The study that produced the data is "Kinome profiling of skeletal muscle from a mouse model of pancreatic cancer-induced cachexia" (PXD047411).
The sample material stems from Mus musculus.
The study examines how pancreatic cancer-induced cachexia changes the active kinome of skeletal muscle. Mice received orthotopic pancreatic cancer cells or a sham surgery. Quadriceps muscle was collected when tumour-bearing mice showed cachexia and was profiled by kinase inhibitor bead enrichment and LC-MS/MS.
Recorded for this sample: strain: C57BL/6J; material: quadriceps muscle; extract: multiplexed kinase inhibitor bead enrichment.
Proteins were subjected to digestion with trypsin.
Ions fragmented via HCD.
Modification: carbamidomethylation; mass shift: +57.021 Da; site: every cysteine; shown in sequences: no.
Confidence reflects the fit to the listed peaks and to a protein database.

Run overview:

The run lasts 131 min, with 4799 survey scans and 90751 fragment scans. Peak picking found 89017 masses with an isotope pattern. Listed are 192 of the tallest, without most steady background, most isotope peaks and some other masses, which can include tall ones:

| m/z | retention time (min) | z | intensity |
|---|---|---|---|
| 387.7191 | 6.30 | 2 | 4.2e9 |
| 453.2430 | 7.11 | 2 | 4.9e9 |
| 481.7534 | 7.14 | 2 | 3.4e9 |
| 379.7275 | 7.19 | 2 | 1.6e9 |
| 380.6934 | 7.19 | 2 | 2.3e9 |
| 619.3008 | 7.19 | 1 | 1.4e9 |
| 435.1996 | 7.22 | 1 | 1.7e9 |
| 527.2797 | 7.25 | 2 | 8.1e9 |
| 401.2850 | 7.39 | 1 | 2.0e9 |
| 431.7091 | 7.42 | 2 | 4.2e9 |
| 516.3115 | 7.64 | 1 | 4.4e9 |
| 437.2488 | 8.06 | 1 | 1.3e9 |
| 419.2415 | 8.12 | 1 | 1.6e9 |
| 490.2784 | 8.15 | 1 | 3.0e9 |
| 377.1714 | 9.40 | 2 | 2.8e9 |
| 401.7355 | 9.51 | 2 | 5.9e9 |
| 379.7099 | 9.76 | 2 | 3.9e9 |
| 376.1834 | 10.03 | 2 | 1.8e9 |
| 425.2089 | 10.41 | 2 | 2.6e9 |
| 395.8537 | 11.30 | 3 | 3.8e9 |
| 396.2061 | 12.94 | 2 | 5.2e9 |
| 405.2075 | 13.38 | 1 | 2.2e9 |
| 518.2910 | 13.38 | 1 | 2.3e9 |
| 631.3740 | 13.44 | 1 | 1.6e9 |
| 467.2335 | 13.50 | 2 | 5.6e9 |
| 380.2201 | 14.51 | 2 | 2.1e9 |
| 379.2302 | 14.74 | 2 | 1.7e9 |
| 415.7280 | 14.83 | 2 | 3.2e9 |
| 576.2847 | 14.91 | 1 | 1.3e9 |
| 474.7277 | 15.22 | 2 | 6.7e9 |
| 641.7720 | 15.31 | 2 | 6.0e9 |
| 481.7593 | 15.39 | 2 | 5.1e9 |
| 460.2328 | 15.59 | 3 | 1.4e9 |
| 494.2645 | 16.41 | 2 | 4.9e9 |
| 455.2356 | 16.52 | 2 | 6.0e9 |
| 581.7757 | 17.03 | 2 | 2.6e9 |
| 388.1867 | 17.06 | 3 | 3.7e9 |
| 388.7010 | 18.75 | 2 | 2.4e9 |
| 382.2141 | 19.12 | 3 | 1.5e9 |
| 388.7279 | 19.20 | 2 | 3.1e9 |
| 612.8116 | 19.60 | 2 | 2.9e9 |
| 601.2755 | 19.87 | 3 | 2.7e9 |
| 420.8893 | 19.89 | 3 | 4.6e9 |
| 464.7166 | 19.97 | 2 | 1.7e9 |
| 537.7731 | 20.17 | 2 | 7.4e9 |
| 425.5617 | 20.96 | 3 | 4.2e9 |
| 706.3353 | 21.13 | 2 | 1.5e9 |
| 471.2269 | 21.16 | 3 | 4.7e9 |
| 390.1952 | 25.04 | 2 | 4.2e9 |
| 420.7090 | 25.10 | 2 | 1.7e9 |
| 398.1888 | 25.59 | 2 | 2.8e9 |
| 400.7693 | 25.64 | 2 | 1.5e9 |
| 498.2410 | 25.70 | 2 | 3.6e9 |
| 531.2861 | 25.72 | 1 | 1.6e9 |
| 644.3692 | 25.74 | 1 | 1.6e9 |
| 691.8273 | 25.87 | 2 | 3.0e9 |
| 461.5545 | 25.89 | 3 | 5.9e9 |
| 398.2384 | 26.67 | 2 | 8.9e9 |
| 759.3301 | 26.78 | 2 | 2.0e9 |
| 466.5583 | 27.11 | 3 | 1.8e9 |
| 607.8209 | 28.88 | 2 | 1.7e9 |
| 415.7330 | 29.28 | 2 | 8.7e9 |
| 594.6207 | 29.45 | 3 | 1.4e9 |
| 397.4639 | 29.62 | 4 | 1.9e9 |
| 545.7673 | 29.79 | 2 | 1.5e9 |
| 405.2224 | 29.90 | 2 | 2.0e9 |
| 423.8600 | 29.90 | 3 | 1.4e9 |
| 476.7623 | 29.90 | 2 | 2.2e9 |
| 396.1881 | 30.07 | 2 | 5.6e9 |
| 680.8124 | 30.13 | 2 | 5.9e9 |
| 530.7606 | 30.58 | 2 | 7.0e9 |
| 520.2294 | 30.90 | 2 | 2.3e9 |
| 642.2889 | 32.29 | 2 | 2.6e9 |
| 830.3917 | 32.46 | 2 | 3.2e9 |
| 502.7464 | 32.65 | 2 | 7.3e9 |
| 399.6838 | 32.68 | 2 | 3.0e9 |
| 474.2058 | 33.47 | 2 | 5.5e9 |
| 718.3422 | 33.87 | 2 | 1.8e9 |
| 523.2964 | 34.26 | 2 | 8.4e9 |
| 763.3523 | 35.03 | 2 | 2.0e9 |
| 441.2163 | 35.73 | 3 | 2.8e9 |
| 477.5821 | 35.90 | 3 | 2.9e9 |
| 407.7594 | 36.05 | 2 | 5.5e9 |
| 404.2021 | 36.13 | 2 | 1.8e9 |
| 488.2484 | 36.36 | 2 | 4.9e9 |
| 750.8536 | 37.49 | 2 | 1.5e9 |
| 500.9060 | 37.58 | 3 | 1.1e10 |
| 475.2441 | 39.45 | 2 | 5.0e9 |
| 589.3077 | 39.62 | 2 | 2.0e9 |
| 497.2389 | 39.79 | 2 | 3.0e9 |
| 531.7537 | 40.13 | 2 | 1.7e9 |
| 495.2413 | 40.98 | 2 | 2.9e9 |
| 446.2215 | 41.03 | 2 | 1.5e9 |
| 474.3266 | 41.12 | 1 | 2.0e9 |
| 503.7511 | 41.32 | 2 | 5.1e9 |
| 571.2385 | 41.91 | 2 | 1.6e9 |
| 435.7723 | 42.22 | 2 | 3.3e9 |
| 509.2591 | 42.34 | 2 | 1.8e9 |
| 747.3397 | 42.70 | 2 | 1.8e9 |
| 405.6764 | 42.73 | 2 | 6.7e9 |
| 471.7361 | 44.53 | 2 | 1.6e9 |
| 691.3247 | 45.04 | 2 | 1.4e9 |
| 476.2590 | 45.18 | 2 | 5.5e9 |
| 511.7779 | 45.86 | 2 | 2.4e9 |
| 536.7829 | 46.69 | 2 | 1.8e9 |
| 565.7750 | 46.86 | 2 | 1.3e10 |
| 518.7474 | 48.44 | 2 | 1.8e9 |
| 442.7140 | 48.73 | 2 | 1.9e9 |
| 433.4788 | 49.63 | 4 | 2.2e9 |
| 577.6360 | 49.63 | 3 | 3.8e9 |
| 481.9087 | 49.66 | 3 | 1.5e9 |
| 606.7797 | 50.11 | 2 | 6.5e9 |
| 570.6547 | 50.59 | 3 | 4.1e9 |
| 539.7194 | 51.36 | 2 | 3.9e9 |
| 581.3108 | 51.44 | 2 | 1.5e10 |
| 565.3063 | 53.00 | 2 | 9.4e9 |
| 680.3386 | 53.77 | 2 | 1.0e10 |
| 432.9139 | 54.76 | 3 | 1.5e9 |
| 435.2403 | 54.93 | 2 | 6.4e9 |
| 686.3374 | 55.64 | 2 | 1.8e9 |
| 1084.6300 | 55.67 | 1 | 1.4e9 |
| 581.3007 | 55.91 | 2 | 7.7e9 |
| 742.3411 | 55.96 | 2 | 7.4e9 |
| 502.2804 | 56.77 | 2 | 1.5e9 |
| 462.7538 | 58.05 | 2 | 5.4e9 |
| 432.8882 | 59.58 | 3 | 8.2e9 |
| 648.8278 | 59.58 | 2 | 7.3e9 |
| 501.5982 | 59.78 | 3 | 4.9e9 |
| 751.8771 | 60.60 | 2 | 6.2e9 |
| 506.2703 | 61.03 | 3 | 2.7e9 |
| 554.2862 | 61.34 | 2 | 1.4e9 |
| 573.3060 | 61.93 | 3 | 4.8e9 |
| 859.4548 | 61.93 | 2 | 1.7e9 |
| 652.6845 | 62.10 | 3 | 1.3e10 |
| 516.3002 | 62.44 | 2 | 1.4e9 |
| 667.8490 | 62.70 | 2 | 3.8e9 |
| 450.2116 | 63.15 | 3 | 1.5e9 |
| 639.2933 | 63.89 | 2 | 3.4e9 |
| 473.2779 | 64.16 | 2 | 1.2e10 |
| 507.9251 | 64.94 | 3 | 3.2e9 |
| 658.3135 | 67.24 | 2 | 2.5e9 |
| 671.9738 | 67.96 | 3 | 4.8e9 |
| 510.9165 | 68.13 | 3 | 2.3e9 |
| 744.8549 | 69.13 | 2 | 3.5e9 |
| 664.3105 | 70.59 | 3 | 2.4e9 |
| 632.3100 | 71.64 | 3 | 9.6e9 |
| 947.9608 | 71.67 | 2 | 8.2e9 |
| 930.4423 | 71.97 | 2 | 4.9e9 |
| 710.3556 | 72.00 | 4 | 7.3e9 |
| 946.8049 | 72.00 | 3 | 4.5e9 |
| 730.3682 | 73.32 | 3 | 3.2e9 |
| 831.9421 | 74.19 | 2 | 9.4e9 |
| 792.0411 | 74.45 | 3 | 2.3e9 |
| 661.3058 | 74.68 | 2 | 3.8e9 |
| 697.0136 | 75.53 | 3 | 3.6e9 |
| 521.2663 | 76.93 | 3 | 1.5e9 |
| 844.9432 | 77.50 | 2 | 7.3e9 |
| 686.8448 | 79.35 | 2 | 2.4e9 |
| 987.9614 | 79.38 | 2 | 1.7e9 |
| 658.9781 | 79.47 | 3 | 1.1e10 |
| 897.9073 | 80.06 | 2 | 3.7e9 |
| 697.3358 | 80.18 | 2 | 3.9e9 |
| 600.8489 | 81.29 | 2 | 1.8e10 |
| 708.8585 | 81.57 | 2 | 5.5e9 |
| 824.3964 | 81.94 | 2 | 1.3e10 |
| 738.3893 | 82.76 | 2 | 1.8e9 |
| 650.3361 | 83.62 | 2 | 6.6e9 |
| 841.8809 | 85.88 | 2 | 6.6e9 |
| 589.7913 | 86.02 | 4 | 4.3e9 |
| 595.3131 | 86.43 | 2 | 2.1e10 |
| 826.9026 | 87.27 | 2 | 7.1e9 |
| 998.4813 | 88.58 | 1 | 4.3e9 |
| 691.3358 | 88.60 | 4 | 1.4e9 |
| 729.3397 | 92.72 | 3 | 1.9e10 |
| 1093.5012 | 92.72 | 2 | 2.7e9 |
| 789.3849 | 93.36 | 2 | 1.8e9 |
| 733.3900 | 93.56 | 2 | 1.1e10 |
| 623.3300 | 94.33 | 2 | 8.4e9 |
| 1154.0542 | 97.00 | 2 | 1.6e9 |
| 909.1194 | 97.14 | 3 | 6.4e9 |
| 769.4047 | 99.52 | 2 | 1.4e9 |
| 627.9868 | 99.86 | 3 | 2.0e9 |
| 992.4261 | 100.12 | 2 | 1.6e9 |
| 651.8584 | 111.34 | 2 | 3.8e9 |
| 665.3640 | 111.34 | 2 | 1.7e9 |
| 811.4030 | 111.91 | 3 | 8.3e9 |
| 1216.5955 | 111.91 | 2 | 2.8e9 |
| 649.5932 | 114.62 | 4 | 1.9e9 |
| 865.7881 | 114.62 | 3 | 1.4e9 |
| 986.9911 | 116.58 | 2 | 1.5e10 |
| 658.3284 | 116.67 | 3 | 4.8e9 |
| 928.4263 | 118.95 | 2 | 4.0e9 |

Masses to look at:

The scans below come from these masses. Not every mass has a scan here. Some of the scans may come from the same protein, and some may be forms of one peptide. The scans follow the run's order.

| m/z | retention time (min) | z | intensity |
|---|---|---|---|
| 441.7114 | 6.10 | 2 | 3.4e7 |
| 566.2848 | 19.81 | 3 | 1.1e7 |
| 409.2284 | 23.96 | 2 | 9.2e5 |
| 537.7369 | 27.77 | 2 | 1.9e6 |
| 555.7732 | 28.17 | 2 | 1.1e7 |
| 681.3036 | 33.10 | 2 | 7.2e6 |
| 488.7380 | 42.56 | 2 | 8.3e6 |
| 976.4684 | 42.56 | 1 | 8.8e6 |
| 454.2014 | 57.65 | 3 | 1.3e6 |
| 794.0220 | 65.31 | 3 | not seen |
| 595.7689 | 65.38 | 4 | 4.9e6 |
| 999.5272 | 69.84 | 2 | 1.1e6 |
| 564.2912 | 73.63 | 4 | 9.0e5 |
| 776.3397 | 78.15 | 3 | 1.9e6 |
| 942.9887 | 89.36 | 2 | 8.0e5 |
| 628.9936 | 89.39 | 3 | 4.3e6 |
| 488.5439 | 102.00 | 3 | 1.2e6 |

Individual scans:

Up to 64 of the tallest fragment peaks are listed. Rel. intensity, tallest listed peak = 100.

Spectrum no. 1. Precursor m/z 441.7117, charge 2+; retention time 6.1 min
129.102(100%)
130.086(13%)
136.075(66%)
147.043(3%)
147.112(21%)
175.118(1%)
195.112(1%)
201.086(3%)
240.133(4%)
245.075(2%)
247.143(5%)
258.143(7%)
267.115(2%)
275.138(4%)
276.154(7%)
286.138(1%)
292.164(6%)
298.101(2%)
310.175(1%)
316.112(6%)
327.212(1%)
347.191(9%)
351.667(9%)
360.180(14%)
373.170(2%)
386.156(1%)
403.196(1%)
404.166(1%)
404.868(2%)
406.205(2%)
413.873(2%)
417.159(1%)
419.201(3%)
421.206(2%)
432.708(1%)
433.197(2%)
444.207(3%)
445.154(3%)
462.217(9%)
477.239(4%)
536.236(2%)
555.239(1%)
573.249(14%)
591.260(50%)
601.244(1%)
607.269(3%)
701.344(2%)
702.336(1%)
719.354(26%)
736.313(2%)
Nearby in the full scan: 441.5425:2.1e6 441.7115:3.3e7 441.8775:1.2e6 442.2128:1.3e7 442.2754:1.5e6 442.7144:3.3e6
Matches:
1) YKEDAEK, 90%
Assignments: 129.102 y1-H2O; 130.086 y1-NH3; 136.075 imm. Y; 147.112 y1; 201.086 internal-AE; 245.075 internal-ED; 258.143 y2-H2O; 275.138 b2-NH3; 276.154 y2; 292.164 b2; 298.101 internal-EDA-H2O; 316.112 internal-EDA; 347.191 y3; 351.667 y6-NH3 2+; 360.180 y6 2+; 373.170 internal-KED; 403.196 b3-H2O; 421.206 b3; 432.708 prec-H2O 2+; 433.197 prec-NH3 2+; 444.207 y4-H2O; 445.154 internal-EDAE; 462.217 y4; 536.236 b4; 573.249 y5-H2O; 591.260 y5; 607.269 b5; 701.344 y6-H2O; 719.354 y6; 736.313 b6

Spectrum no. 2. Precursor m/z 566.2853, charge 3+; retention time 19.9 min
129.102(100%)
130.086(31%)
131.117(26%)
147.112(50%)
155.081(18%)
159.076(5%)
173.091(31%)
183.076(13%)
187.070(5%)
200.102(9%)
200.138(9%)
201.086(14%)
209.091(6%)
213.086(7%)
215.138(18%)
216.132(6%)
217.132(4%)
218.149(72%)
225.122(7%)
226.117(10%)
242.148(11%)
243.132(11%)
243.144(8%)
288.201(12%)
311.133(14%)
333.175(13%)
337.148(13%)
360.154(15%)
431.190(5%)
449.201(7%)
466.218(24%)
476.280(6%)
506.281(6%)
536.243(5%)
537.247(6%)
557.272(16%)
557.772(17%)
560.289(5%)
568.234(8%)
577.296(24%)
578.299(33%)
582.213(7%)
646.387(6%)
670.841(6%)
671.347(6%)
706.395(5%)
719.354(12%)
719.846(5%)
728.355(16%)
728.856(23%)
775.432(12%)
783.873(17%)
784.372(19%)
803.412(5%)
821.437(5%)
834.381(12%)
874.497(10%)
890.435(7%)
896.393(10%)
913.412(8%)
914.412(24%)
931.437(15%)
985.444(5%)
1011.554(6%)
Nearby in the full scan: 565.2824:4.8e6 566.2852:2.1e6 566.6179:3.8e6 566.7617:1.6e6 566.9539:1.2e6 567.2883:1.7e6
Matches: no reliable match

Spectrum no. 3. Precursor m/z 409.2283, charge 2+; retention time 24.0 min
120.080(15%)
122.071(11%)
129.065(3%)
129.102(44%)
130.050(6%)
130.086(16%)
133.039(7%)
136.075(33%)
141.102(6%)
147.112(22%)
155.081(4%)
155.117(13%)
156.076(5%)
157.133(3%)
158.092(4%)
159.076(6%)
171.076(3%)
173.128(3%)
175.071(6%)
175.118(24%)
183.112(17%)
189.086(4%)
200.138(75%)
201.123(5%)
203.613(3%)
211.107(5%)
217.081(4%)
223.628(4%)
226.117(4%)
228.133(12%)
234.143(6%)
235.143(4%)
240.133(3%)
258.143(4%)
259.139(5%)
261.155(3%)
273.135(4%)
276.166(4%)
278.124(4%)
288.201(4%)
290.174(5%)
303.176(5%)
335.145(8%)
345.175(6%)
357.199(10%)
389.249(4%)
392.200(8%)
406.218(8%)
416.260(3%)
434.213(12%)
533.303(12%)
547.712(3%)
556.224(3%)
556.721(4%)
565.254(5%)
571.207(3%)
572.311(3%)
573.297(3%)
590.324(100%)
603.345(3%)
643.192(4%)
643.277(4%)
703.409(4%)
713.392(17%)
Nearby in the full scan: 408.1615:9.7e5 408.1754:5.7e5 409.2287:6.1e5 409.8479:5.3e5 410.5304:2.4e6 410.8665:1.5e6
Matches:
1) NLGGSLTR, 99%
Assignments: 158.092 y1-NH3; 175.118 y1; 200.138 a2; 211.107 b2-NH3; 228.133 b2; 240.133 internal-GSL-H2O; 258.143 internal-GSL; 259.139 y2-NH3; 276.166 y2; 389.249 y3; 533.303 y5; 572.311 y6-H2O; 573.297 y6-NH3; 590.324 y6; 703.409 y7

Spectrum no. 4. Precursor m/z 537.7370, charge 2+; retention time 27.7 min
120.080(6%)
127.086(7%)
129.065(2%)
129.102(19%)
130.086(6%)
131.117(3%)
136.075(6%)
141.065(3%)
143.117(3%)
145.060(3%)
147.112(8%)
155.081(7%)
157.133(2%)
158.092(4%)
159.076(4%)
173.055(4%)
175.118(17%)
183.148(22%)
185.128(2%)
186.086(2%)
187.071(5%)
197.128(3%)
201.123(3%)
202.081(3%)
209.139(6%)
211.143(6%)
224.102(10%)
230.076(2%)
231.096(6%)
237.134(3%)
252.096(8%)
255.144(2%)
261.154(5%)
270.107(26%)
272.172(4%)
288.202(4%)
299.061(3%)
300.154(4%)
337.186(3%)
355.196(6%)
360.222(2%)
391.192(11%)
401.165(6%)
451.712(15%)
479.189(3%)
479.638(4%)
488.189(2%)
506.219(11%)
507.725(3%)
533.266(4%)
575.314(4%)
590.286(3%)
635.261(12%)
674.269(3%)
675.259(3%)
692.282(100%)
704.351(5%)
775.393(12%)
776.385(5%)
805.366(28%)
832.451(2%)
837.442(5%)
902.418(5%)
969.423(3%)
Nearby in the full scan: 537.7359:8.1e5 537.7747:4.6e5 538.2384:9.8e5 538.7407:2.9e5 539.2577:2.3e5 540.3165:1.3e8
Matches:
1) DGPLGEDSER, 99%
Assignments: 127.086 internal-GP-CO; 145.060 a2; 155.081 internal-GP; 158.092 y1-NH3; 159.076 internal-GE-CO; 173.055 b2; 175.118 y1; 183.148 internal-PL-CO; 187.071 internal-GE; 211.143 internal-PL; 252.096 b3-H2O; 270.107 b3; 300.154 internal-LGE; 391.192 y3; 451.712 y8 2+; 506.219 y4; 635.261 y5; 674.269 y6-H2O; 675.259 y6-NH3; 692.282 y6; 805.366 y7; 902.418 y8

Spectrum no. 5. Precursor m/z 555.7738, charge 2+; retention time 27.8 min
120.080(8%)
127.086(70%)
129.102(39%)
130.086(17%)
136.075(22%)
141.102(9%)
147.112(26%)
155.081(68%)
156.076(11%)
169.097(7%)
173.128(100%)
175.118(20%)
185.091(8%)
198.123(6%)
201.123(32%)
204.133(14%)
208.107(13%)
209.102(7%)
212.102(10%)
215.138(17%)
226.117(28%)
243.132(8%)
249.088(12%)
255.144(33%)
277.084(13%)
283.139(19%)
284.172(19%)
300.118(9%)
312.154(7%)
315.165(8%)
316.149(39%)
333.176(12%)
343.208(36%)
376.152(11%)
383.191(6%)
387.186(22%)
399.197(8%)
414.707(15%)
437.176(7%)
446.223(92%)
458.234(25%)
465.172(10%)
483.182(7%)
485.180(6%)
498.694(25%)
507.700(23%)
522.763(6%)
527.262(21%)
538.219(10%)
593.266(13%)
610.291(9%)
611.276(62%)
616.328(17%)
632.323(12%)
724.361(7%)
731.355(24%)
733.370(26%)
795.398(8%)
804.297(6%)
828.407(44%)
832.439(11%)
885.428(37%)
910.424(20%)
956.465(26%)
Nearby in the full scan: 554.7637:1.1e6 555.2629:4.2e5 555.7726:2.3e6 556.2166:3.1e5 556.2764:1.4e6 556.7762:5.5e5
Matches:
1) SLDAIPDN[+0.9840]HK, 99%
Assignments: 129.102 y1-H2O; 130.086 y1-NH3; 147.112 y1; 173.128 a2; 201.123 b2; 284.172 y2; 316.149 b3; 387.186 b4; 399.197 y3; 465.172 internal-PDN[+0.9840]H; 593.266 y5-H2O; 611.276 y5; 724.361 y6; 795.398 y7; 910.424 y8

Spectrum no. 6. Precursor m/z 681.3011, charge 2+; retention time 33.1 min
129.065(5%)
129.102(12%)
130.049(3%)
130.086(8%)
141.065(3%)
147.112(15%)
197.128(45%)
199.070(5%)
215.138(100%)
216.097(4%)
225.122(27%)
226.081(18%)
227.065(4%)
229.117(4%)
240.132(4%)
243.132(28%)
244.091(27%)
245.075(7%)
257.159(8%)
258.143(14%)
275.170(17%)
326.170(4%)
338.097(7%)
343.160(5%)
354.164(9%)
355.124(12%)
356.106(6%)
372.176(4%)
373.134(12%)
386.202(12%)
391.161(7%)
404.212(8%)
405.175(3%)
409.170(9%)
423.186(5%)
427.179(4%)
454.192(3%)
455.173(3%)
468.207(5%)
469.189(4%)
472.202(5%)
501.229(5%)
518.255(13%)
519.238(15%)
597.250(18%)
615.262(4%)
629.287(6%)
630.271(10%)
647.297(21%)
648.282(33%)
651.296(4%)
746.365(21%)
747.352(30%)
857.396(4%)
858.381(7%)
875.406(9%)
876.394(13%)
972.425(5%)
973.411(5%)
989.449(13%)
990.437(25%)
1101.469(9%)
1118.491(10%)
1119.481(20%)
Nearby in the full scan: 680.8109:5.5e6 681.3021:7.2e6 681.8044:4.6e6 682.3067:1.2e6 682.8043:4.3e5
Matches:
1) ELDDRDHYGNK, 30%
2) QDEDSYFLSEK as its M+1 isotope, 15%
Different peptides fit this precursor.
Assignments for the first candidate: 129.102 y1-H2O; 130.086 y1-NH3; 147.112 y1; 215.138 a2; 225.122 b2-H2O; 243.132 b2; 455.173 b4-H2O; 629.287 b5; 1101.469 b9; 1119.481 y9
Looks chimeric with: ELENEVENEQK, charge 2, m/z 680.81; its peaks: 275.170 y2; 372.176 b3; 404.212 y3; 518.255 y4; 615.262 b5; 647.297 y5; 746.365 y6; 875.406 y7; 989.449 y8; 1118.491 y9

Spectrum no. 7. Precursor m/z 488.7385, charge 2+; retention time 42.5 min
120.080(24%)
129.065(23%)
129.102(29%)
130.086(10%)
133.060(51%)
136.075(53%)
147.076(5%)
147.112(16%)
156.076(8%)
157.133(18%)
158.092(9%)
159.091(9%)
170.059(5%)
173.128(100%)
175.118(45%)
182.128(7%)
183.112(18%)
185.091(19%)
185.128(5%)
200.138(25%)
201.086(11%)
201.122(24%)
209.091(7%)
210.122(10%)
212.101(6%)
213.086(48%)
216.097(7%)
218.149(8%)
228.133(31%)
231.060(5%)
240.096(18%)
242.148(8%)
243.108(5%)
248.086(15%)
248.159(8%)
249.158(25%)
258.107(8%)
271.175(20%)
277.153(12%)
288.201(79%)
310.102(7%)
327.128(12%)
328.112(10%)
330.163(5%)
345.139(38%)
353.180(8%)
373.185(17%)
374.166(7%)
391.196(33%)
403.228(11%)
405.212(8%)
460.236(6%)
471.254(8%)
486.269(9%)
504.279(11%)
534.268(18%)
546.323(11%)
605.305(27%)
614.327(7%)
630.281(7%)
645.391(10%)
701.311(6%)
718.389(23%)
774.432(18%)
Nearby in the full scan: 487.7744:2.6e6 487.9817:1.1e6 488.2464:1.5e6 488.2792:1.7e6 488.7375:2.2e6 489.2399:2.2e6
Matches:
1) QVYIQPDN, 99%
Assignments: 133.060 y1; 136.075 imm. Y; 200.138 a2; 210.122 b2-H2O; 228.133 b2; 231.060 y2-NH3; 248.086 y2; 327.128 y3-H2O; 328.112 y3-NH3; 345.139 y3; 373.185 b3-H2O; 374.166 b3-NH3; 391.196 b3; 405.212 internal-YIQ; 486.269 b4-H2O; 504.279 b4; 614.327 b5-H2O

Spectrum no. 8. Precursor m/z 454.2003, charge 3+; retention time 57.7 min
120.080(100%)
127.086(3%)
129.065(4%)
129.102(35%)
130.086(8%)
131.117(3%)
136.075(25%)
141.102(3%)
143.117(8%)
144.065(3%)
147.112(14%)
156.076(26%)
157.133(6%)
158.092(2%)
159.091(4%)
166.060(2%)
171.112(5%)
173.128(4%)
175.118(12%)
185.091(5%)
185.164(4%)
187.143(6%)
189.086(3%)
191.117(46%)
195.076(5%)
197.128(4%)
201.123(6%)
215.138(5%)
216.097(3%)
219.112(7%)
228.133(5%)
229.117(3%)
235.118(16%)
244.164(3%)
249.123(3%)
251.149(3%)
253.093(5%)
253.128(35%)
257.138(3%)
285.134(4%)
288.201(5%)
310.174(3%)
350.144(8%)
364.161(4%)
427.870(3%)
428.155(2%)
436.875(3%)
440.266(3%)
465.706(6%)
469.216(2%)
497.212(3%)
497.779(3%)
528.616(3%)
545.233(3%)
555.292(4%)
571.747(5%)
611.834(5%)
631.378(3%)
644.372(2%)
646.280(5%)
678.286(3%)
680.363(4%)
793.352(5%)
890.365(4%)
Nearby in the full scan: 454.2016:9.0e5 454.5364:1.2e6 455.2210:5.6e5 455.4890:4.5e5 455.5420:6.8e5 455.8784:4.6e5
Matches:
1) AFPDHFTYEPH, 99%
Assignments: 120.080 imm. F; 136.075 imm. Y; 156.076 y1; 191.117 a2; 219.112 b2; 235.118 y2-H2O; 249.123 internal-FT; 253.093 internal-DH; 253.128 y2; 257.138 internal-HF-CO; 285.134 internal-HF; 350.144 internal-PDH; 364.161 y3-H2O; 465.706 y7 2+; 497.212 internal-FPDH; 545.233 y4; 571.747 y9 2+; 646.280 y5; 793.352 y6

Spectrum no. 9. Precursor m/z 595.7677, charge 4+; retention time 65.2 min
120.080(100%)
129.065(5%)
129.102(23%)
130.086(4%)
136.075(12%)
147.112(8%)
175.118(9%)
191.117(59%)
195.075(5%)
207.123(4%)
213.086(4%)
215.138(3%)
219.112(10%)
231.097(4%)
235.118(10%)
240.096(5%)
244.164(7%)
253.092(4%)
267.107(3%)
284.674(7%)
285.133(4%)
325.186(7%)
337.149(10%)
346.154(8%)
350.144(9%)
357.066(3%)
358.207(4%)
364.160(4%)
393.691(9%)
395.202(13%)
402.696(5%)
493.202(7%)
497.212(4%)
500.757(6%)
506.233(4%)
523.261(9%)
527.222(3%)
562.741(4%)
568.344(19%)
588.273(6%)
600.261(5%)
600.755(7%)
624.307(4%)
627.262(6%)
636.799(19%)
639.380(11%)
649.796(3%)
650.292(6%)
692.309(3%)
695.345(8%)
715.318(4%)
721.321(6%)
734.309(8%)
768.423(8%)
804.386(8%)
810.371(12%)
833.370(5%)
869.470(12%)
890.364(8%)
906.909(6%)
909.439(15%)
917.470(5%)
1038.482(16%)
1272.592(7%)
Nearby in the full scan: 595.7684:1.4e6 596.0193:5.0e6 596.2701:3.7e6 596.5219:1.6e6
Matches:
1) AFPDHFTYEPHEVDATQGYR, 99%
Assignments: 120.080 imm. F; 136.075 imm. Y; 175.118 y1; 191.117 a2; 207.123 internal-PH-CO; 213.086 internal-PD; 219.112 b2; 235.118 internal-PH; 253.092 internal-DH; 267.107 internal-HE; 285.133 internal-HF; 350.144 internal-PDH; 364.160 internal-EPH; 395.202 y3; 493.202 internal-EPHE; 497.212 internal-FPDH; 506.233 y4-NH3; 523.261 y4; 527.222 internal-YEPH; 588.273 y10 2+; 624.307 y5; 636.799 y11 2+; 692.309 y12-H2O 2+; 695.345 y6; 715.318 b6; 721.321 y18 3+; 810.371 y7; 833.370 y14 2+; 906.909 y15 2+; 909.439 y8; 1038.482 y9; 1272.592 y11

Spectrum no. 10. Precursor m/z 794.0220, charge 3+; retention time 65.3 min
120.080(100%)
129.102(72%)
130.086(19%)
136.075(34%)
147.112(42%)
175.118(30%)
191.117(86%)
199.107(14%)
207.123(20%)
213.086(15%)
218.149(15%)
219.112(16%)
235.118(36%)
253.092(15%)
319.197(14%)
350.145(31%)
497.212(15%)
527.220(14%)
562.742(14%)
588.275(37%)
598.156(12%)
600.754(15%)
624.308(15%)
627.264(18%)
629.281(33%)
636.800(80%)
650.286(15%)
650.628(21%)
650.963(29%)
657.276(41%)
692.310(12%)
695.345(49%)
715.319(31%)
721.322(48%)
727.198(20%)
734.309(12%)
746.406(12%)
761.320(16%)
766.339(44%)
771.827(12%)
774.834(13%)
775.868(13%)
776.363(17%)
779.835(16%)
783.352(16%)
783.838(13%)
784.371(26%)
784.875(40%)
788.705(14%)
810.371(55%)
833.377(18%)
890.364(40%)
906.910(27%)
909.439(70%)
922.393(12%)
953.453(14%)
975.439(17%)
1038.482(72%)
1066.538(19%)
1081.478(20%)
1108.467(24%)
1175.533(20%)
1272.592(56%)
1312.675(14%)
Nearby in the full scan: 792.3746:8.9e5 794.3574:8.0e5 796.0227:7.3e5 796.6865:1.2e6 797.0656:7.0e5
Same neutral mass as scan 9, at another charge and at about the same time. The peaks in common include scan 9's y8, y9, y10 2+, y11, y11 2+, y14 2+, y15 2+ and y18 3+.
Matches:
1) AFPDHFTYEPHEVDATQGYR, 99%
Assignments: 120.080 imm. F; 136.075 imm. Y; 175.118 y1; 191.117 a2; 207.123 internal-PH-CO; 213.086 internal-PD; 219.112 b2; 235.118 internal-PH; 253.092 internal-DH; 350.145 internal-PDH; 497.212 internal-FPDH; 527.220 internal-YEPH; 588.275 y10 2+; 624.308 y5; 636.800 y11 2+; 692.310 y12-H2O 2+; 695.345 y6; 715.319 b6; 721.322 y18 3+; 761.320 internal-PDHFTY; 810.371 y7; 833.377 y14 2+; 906.910 y15 2+; 909.439 y8; 975.439 y16 2+; 1038.482 y9; 1081.478 y18 2+; 1108.467 b9; 1175.533 y10; 1272.592 y11

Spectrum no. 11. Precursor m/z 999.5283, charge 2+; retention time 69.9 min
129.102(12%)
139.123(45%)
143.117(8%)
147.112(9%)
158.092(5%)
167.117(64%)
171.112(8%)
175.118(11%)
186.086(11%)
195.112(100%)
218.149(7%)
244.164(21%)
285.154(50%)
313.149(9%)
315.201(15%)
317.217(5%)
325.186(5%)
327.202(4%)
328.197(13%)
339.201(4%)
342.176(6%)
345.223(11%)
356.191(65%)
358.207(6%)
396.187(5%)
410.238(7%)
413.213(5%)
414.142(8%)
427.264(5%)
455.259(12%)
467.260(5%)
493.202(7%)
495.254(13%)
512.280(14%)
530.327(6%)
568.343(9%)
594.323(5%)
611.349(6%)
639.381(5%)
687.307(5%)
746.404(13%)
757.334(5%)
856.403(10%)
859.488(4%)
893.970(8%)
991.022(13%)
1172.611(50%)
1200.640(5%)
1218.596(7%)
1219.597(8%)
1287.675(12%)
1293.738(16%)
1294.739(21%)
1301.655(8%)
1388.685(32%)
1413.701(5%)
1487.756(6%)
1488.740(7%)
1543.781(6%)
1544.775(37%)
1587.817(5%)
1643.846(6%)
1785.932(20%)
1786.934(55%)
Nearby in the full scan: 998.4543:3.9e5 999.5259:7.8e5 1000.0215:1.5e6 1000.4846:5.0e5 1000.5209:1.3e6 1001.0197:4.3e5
Matches: no reliable match
Several fragments fit a peptide of similar m/z: AVNAVGVSEPSEISENVVAK, charge 2, m/z 1000.02; its peaks: 147.112 y1; 171.112 b2; 218.149 y2; 285.154 b3; 317.217 y3; 356.191 b4; 455.259 b5; 512.280 b6; 530.327 y5; 611.349 b7; 746.404 y7; 859.488 y8; 1172.611 y11; 1301.655 y12; 1388.685 y13; 1487.756 y14; 1544.775 y15; 1643.846 y16

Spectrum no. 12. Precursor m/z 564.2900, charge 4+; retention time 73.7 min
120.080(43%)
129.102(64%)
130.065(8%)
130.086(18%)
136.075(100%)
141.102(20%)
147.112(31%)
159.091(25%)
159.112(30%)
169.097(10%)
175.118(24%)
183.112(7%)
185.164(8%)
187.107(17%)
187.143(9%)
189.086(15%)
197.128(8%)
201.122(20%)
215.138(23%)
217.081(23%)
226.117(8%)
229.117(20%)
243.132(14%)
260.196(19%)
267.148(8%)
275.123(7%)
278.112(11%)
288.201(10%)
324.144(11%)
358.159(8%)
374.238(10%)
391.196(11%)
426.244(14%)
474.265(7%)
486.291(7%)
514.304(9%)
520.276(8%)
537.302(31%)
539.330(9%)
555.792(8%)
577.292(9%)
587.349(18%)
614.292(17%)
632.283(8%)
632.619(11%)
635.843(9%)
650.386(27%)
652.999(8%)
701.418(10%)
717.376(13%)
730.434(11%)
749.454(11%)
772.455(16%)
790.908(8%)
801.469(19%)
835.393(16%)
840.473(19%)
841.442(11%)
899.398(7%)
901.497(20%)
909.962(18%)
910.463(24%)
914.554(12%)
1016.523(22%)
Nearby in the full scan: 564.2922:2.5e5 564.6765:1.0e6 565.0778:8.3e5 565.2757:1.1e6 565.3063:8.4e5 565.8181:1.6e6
Matches: none found

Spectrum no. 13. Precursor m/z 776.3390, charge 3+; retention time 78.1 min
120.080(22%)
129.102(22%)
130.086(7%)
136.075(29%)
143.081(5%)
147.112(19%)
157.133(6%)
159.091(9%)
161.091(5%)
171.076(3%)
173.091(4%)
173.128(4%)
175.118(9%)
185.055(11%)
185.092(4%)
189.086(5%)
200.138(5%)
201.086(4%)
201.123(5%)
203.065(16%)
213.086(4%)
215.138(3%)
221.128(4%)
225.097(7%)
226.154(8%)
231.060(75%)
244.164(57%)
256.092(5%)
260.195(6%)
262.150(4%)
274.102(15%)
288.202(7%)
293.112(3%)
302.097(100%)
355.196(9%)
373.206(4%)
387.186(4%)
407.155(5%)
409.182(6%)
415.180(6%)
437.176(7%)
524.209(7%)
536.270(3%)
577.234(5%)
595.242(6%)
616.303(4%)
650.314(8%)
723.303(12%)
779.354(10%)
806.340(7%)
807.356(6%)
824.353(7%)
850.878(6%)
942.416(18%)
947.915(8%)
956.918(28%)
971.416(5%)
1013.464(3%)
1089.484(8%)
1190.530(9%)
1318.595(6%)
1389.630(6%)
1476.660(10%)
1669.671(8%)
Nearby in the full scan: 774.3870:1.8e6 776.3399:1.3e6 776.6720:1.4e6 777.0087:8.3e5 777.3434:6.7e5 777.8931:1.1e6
Matches:
1) DDALPDSHSAQTFYENYEPK, 99%
Assignments: 120.080 imm. F; 129.102 y1-H2O; 130.086 y1-NH3; 136.075 imm. Y; 147.112 y1; 185.092 internal-PD-CO; 203.065 a2; 213.086 internal-PD; 225.097 internal-SH; 226.154 y2-H2O; 231.060 b2; 244.164 y2; 274.102 a3; 293.112 internal-YE; 302.097 b3; 355.196 y3-H2O; 373.206 y3; 387.186 a4; 407.155 internal-YEN; 415.180 b4; 437.176 internal-PDSH; 524.209 internal-PDSHS; 536.270 y4; 595.242 internal-PDSHSA; 650.314 y5; 779.354 y6; 807.356 y13 2+; 850.878 y14 2+; 942.416 y7; 947.915 y16-H2O 2+; 956.918 y16 2+; 1013.464 y17 2+; 1089.484 y8; 1190.530 y9; 1318.595 y10; 1389.630 y11; 1476.660 y12

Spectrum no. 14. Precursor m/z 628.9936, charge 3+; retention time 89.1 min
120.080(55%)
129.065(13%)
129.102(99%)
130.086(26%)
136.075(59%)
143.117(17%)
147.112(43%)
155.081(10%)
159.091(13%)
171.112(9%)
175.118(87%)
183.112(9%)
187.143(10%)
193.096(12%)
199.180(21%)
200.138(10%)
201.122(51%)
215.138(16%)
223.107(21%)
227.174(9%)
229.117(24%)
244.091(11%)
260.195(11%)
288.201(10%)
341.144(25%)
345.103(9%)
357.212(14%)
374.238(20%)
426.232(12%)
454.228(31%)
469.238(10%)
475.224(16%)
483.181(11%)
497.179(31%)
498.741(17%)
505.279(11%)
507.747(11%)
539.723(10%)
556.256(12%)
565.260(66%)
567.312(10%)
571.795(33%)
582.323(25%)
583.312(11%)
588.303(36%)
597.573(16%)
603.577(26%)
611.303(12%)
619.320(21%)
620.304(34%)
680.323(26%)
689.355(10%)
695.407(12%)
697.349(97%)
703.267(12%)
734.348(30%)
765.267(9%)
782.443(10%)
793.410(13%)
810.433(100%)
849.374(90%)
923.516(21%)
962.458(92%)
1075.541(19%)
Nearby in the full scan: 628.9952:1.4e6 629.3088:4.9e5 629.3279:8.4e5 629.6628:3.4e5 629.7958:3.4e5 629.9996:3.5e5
Matches:
1) DLKPENILLDDNMNIK, 99%
Assignments: 129.102 y1-H2O; 130.086 y1-NH3; 147.112 y1; 199.180 internal-IL-CO; 201.122 a2; 227.174 internal-IL; 229.117 b2; 244.091 internal-EN; 260.195 y2; 341.144 internal-PEN; 345.103 internal-DDN; 357.212 b3; 374.238 y3; 454.228 internal-PENI; 469.238 internal-KPEN; 505.279 y4; 567.312 b10-H2O 2+; 583.312 b5; 619.320 y5; 680.323 b6-NH3; 697.349 b6; 734.348 y6; 782.443 a7; 793.410 b7-NH3; 810.433 b7; 849.374 y7; 923.516 b8; 962.458 y8; 1075.541 y9

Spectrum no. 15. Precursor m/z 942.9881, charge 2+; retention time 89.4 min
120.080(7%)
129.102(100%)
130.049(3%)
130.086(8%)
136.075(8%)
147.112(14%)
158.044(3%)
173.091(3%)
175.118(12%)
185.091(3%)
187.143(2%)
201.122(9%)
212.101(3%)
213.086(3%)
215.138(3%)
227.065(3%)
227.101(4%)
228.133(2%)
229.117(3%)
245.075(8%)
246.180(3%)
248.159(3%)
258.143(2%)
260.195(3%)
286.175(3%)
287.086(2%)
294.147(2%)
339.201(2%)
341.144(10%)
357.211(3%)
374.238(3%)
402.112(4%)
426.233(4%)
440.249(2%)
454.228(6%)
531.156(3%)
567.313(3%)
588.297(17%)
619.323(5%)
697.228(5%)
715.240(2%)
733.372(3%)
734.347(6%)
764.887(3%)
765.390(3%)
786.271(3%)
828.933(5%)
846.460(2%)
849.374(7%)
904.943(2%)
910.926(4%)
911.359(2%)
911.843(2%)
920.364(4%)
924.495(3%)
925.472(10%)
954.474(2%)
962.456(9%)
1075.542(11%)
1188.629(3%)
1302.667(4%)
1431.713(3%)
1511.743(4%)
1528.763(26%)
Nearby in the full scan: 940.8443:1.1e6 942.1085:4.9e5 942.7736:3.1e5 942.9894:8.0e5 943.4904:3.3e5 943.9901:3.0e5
Same neutral mass as scan 14, in a different charge state and at about the same time. Shared peaks include scan 14's y1, y2, y3, y5, y6, y7, y8 and y9.
Matches:
1) DLKPENILLDDNMNIK, 99%
Assignments: 129.102 y1-H2O; 130.086 y1-NH3; 147.112 y1; 201.122 a2; 229.117 b2; 260.195 y2; 339.201 b3-H2O; 341.144 internal-PEN; 357.211 b3; 374.238 y3; 454.228 internal-PENI; 567.313 b10-H2O 2+; 619.323 y5; 734.347 y6; 764.887 y13 2+; 765.390 y13 2+ 13C; 828.933 y14 2+; 849.374 y7; 962.456 y8; 1075.542 y9; 1188.629 y10; 1302.667 y11; 1431.713 y12; 1511.743 b13; 1528.763 y13

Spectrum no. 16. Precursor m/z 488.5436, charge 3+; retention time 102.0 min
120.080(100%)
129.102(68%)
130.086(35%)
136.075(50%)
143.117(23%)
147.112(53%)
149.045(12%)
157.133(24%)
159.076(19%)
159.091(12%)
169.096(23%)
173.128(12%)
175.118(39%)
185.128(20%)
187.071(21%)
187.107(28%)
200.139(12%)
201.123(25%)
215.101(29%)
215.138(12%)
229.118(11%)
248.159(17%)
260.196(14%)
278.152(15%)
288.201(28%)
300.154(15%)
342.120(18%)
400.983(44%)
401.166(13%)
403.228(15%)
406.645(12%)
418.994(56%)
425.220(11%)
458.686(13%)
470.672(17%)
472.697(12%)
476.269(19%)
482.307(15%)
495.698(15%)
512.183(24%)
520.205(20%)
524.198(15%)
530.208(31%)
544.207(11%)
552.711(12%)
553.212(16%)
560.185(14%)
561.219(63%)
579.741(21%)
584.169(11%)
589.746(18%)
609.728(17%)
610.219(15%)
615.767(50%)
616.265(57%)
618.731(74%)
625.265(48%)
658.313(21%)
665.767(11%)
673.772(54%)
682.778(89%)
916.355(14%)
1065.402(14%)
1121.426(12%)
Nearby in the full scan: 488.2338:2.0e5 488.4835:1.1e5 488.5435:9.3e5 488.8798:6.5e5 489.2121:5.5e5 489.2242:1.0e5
Matches:
1) VDALMDEINFMK with a calcium ion in place of two protons (+37.947 Da); the site is not settled, 90%
Assignments: 120.080 imm. F; 129.102 y1-H2O; 130.086 y1-NH3; 147.112 y1; 187.107 a2; 215.101 b2; 278.152 y2; 300.154 internal-DAL; 401.166 y6-H2O 2+; 425.220 y3; 524.198 y8-H2O 2+; 589.746 y9 2+; 616.265 y10-H2O 2+; 625.265 y10 2+; 673.772 y11-H2O 2+; 682.778 y11 2+; 916.355 y7-H2O; 1065.402 y8

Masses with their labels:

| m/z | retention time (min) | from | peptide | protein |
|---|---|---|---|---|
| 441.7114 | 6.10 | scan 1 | YKEDAEK | - |
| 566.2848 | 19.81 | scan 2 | unknown | - |
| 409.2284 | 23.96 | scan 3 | NLGGSLTR | Capzb |
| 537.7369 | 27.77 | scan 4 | DGPLGEDSER | Gys1 |
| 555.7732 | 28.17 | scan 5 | SLDAIPDN[+0.9840]HK | Capzb |
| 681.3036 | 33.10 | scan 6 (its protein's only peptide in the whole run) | ELDDRDHYGNK (only a guess) | Polr2b, if the peptide is right (rests on one peptide) |
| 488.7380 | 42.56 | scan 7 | QVYIQPDN | Capzb |
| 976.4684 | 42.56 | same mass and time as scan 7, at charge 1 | QVYIQPDN | Capzb |
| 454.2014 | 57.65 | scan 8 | AFPDHFTYEPH | Gys1 |
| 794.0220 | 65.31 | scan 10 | AFPDHFTYEPHEVDATQGYR | Gys1 |
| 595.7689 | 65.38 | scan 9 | AFPDHFTYEPHEVDATQGYR | Gys1 |
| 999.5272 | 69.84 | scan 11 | unknown | - |
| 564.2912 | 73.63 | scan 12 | unknown | - |
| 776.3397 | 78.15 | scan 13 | DDALPDSHSAQTFYENYEPK | Phkg1 |
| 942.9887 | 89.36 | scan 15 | DLKPENILLDDNMNIK | Phkg1 |
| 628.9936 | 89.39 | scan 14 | DLKPENILLDDNMNIK | Phkg1 |
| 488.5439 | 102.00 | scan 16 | VDALMDEINFMK with a calcium ion in place of two protons (+37.947 Da); the site is not settled | Krt5 (or a close relative), a contaminant |

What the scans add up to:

- Scans 3, 5 and 7: 3 peptides of F-actin-capping protein subunit beta (Capzb, P47757). These scans cover residues 188-195, 245-254 and 270-277 of its 277 residues.
- Scans 4, 8, 9 and 10: 3 peptides of Glycogen [starch] synthase, muscle (Gys1, Q9Z1E4). These scans cover residues 616-635 and 665-674 of its 738 residues.
- Scans 13, 14 and 15: 2 peptides of Phosphorylase b kinase gamma catalytic chain, skeletal muscle/heart isoform (Phkg1, P07934). These scans cover residues 4-23 and 150-165 of its 388 residues.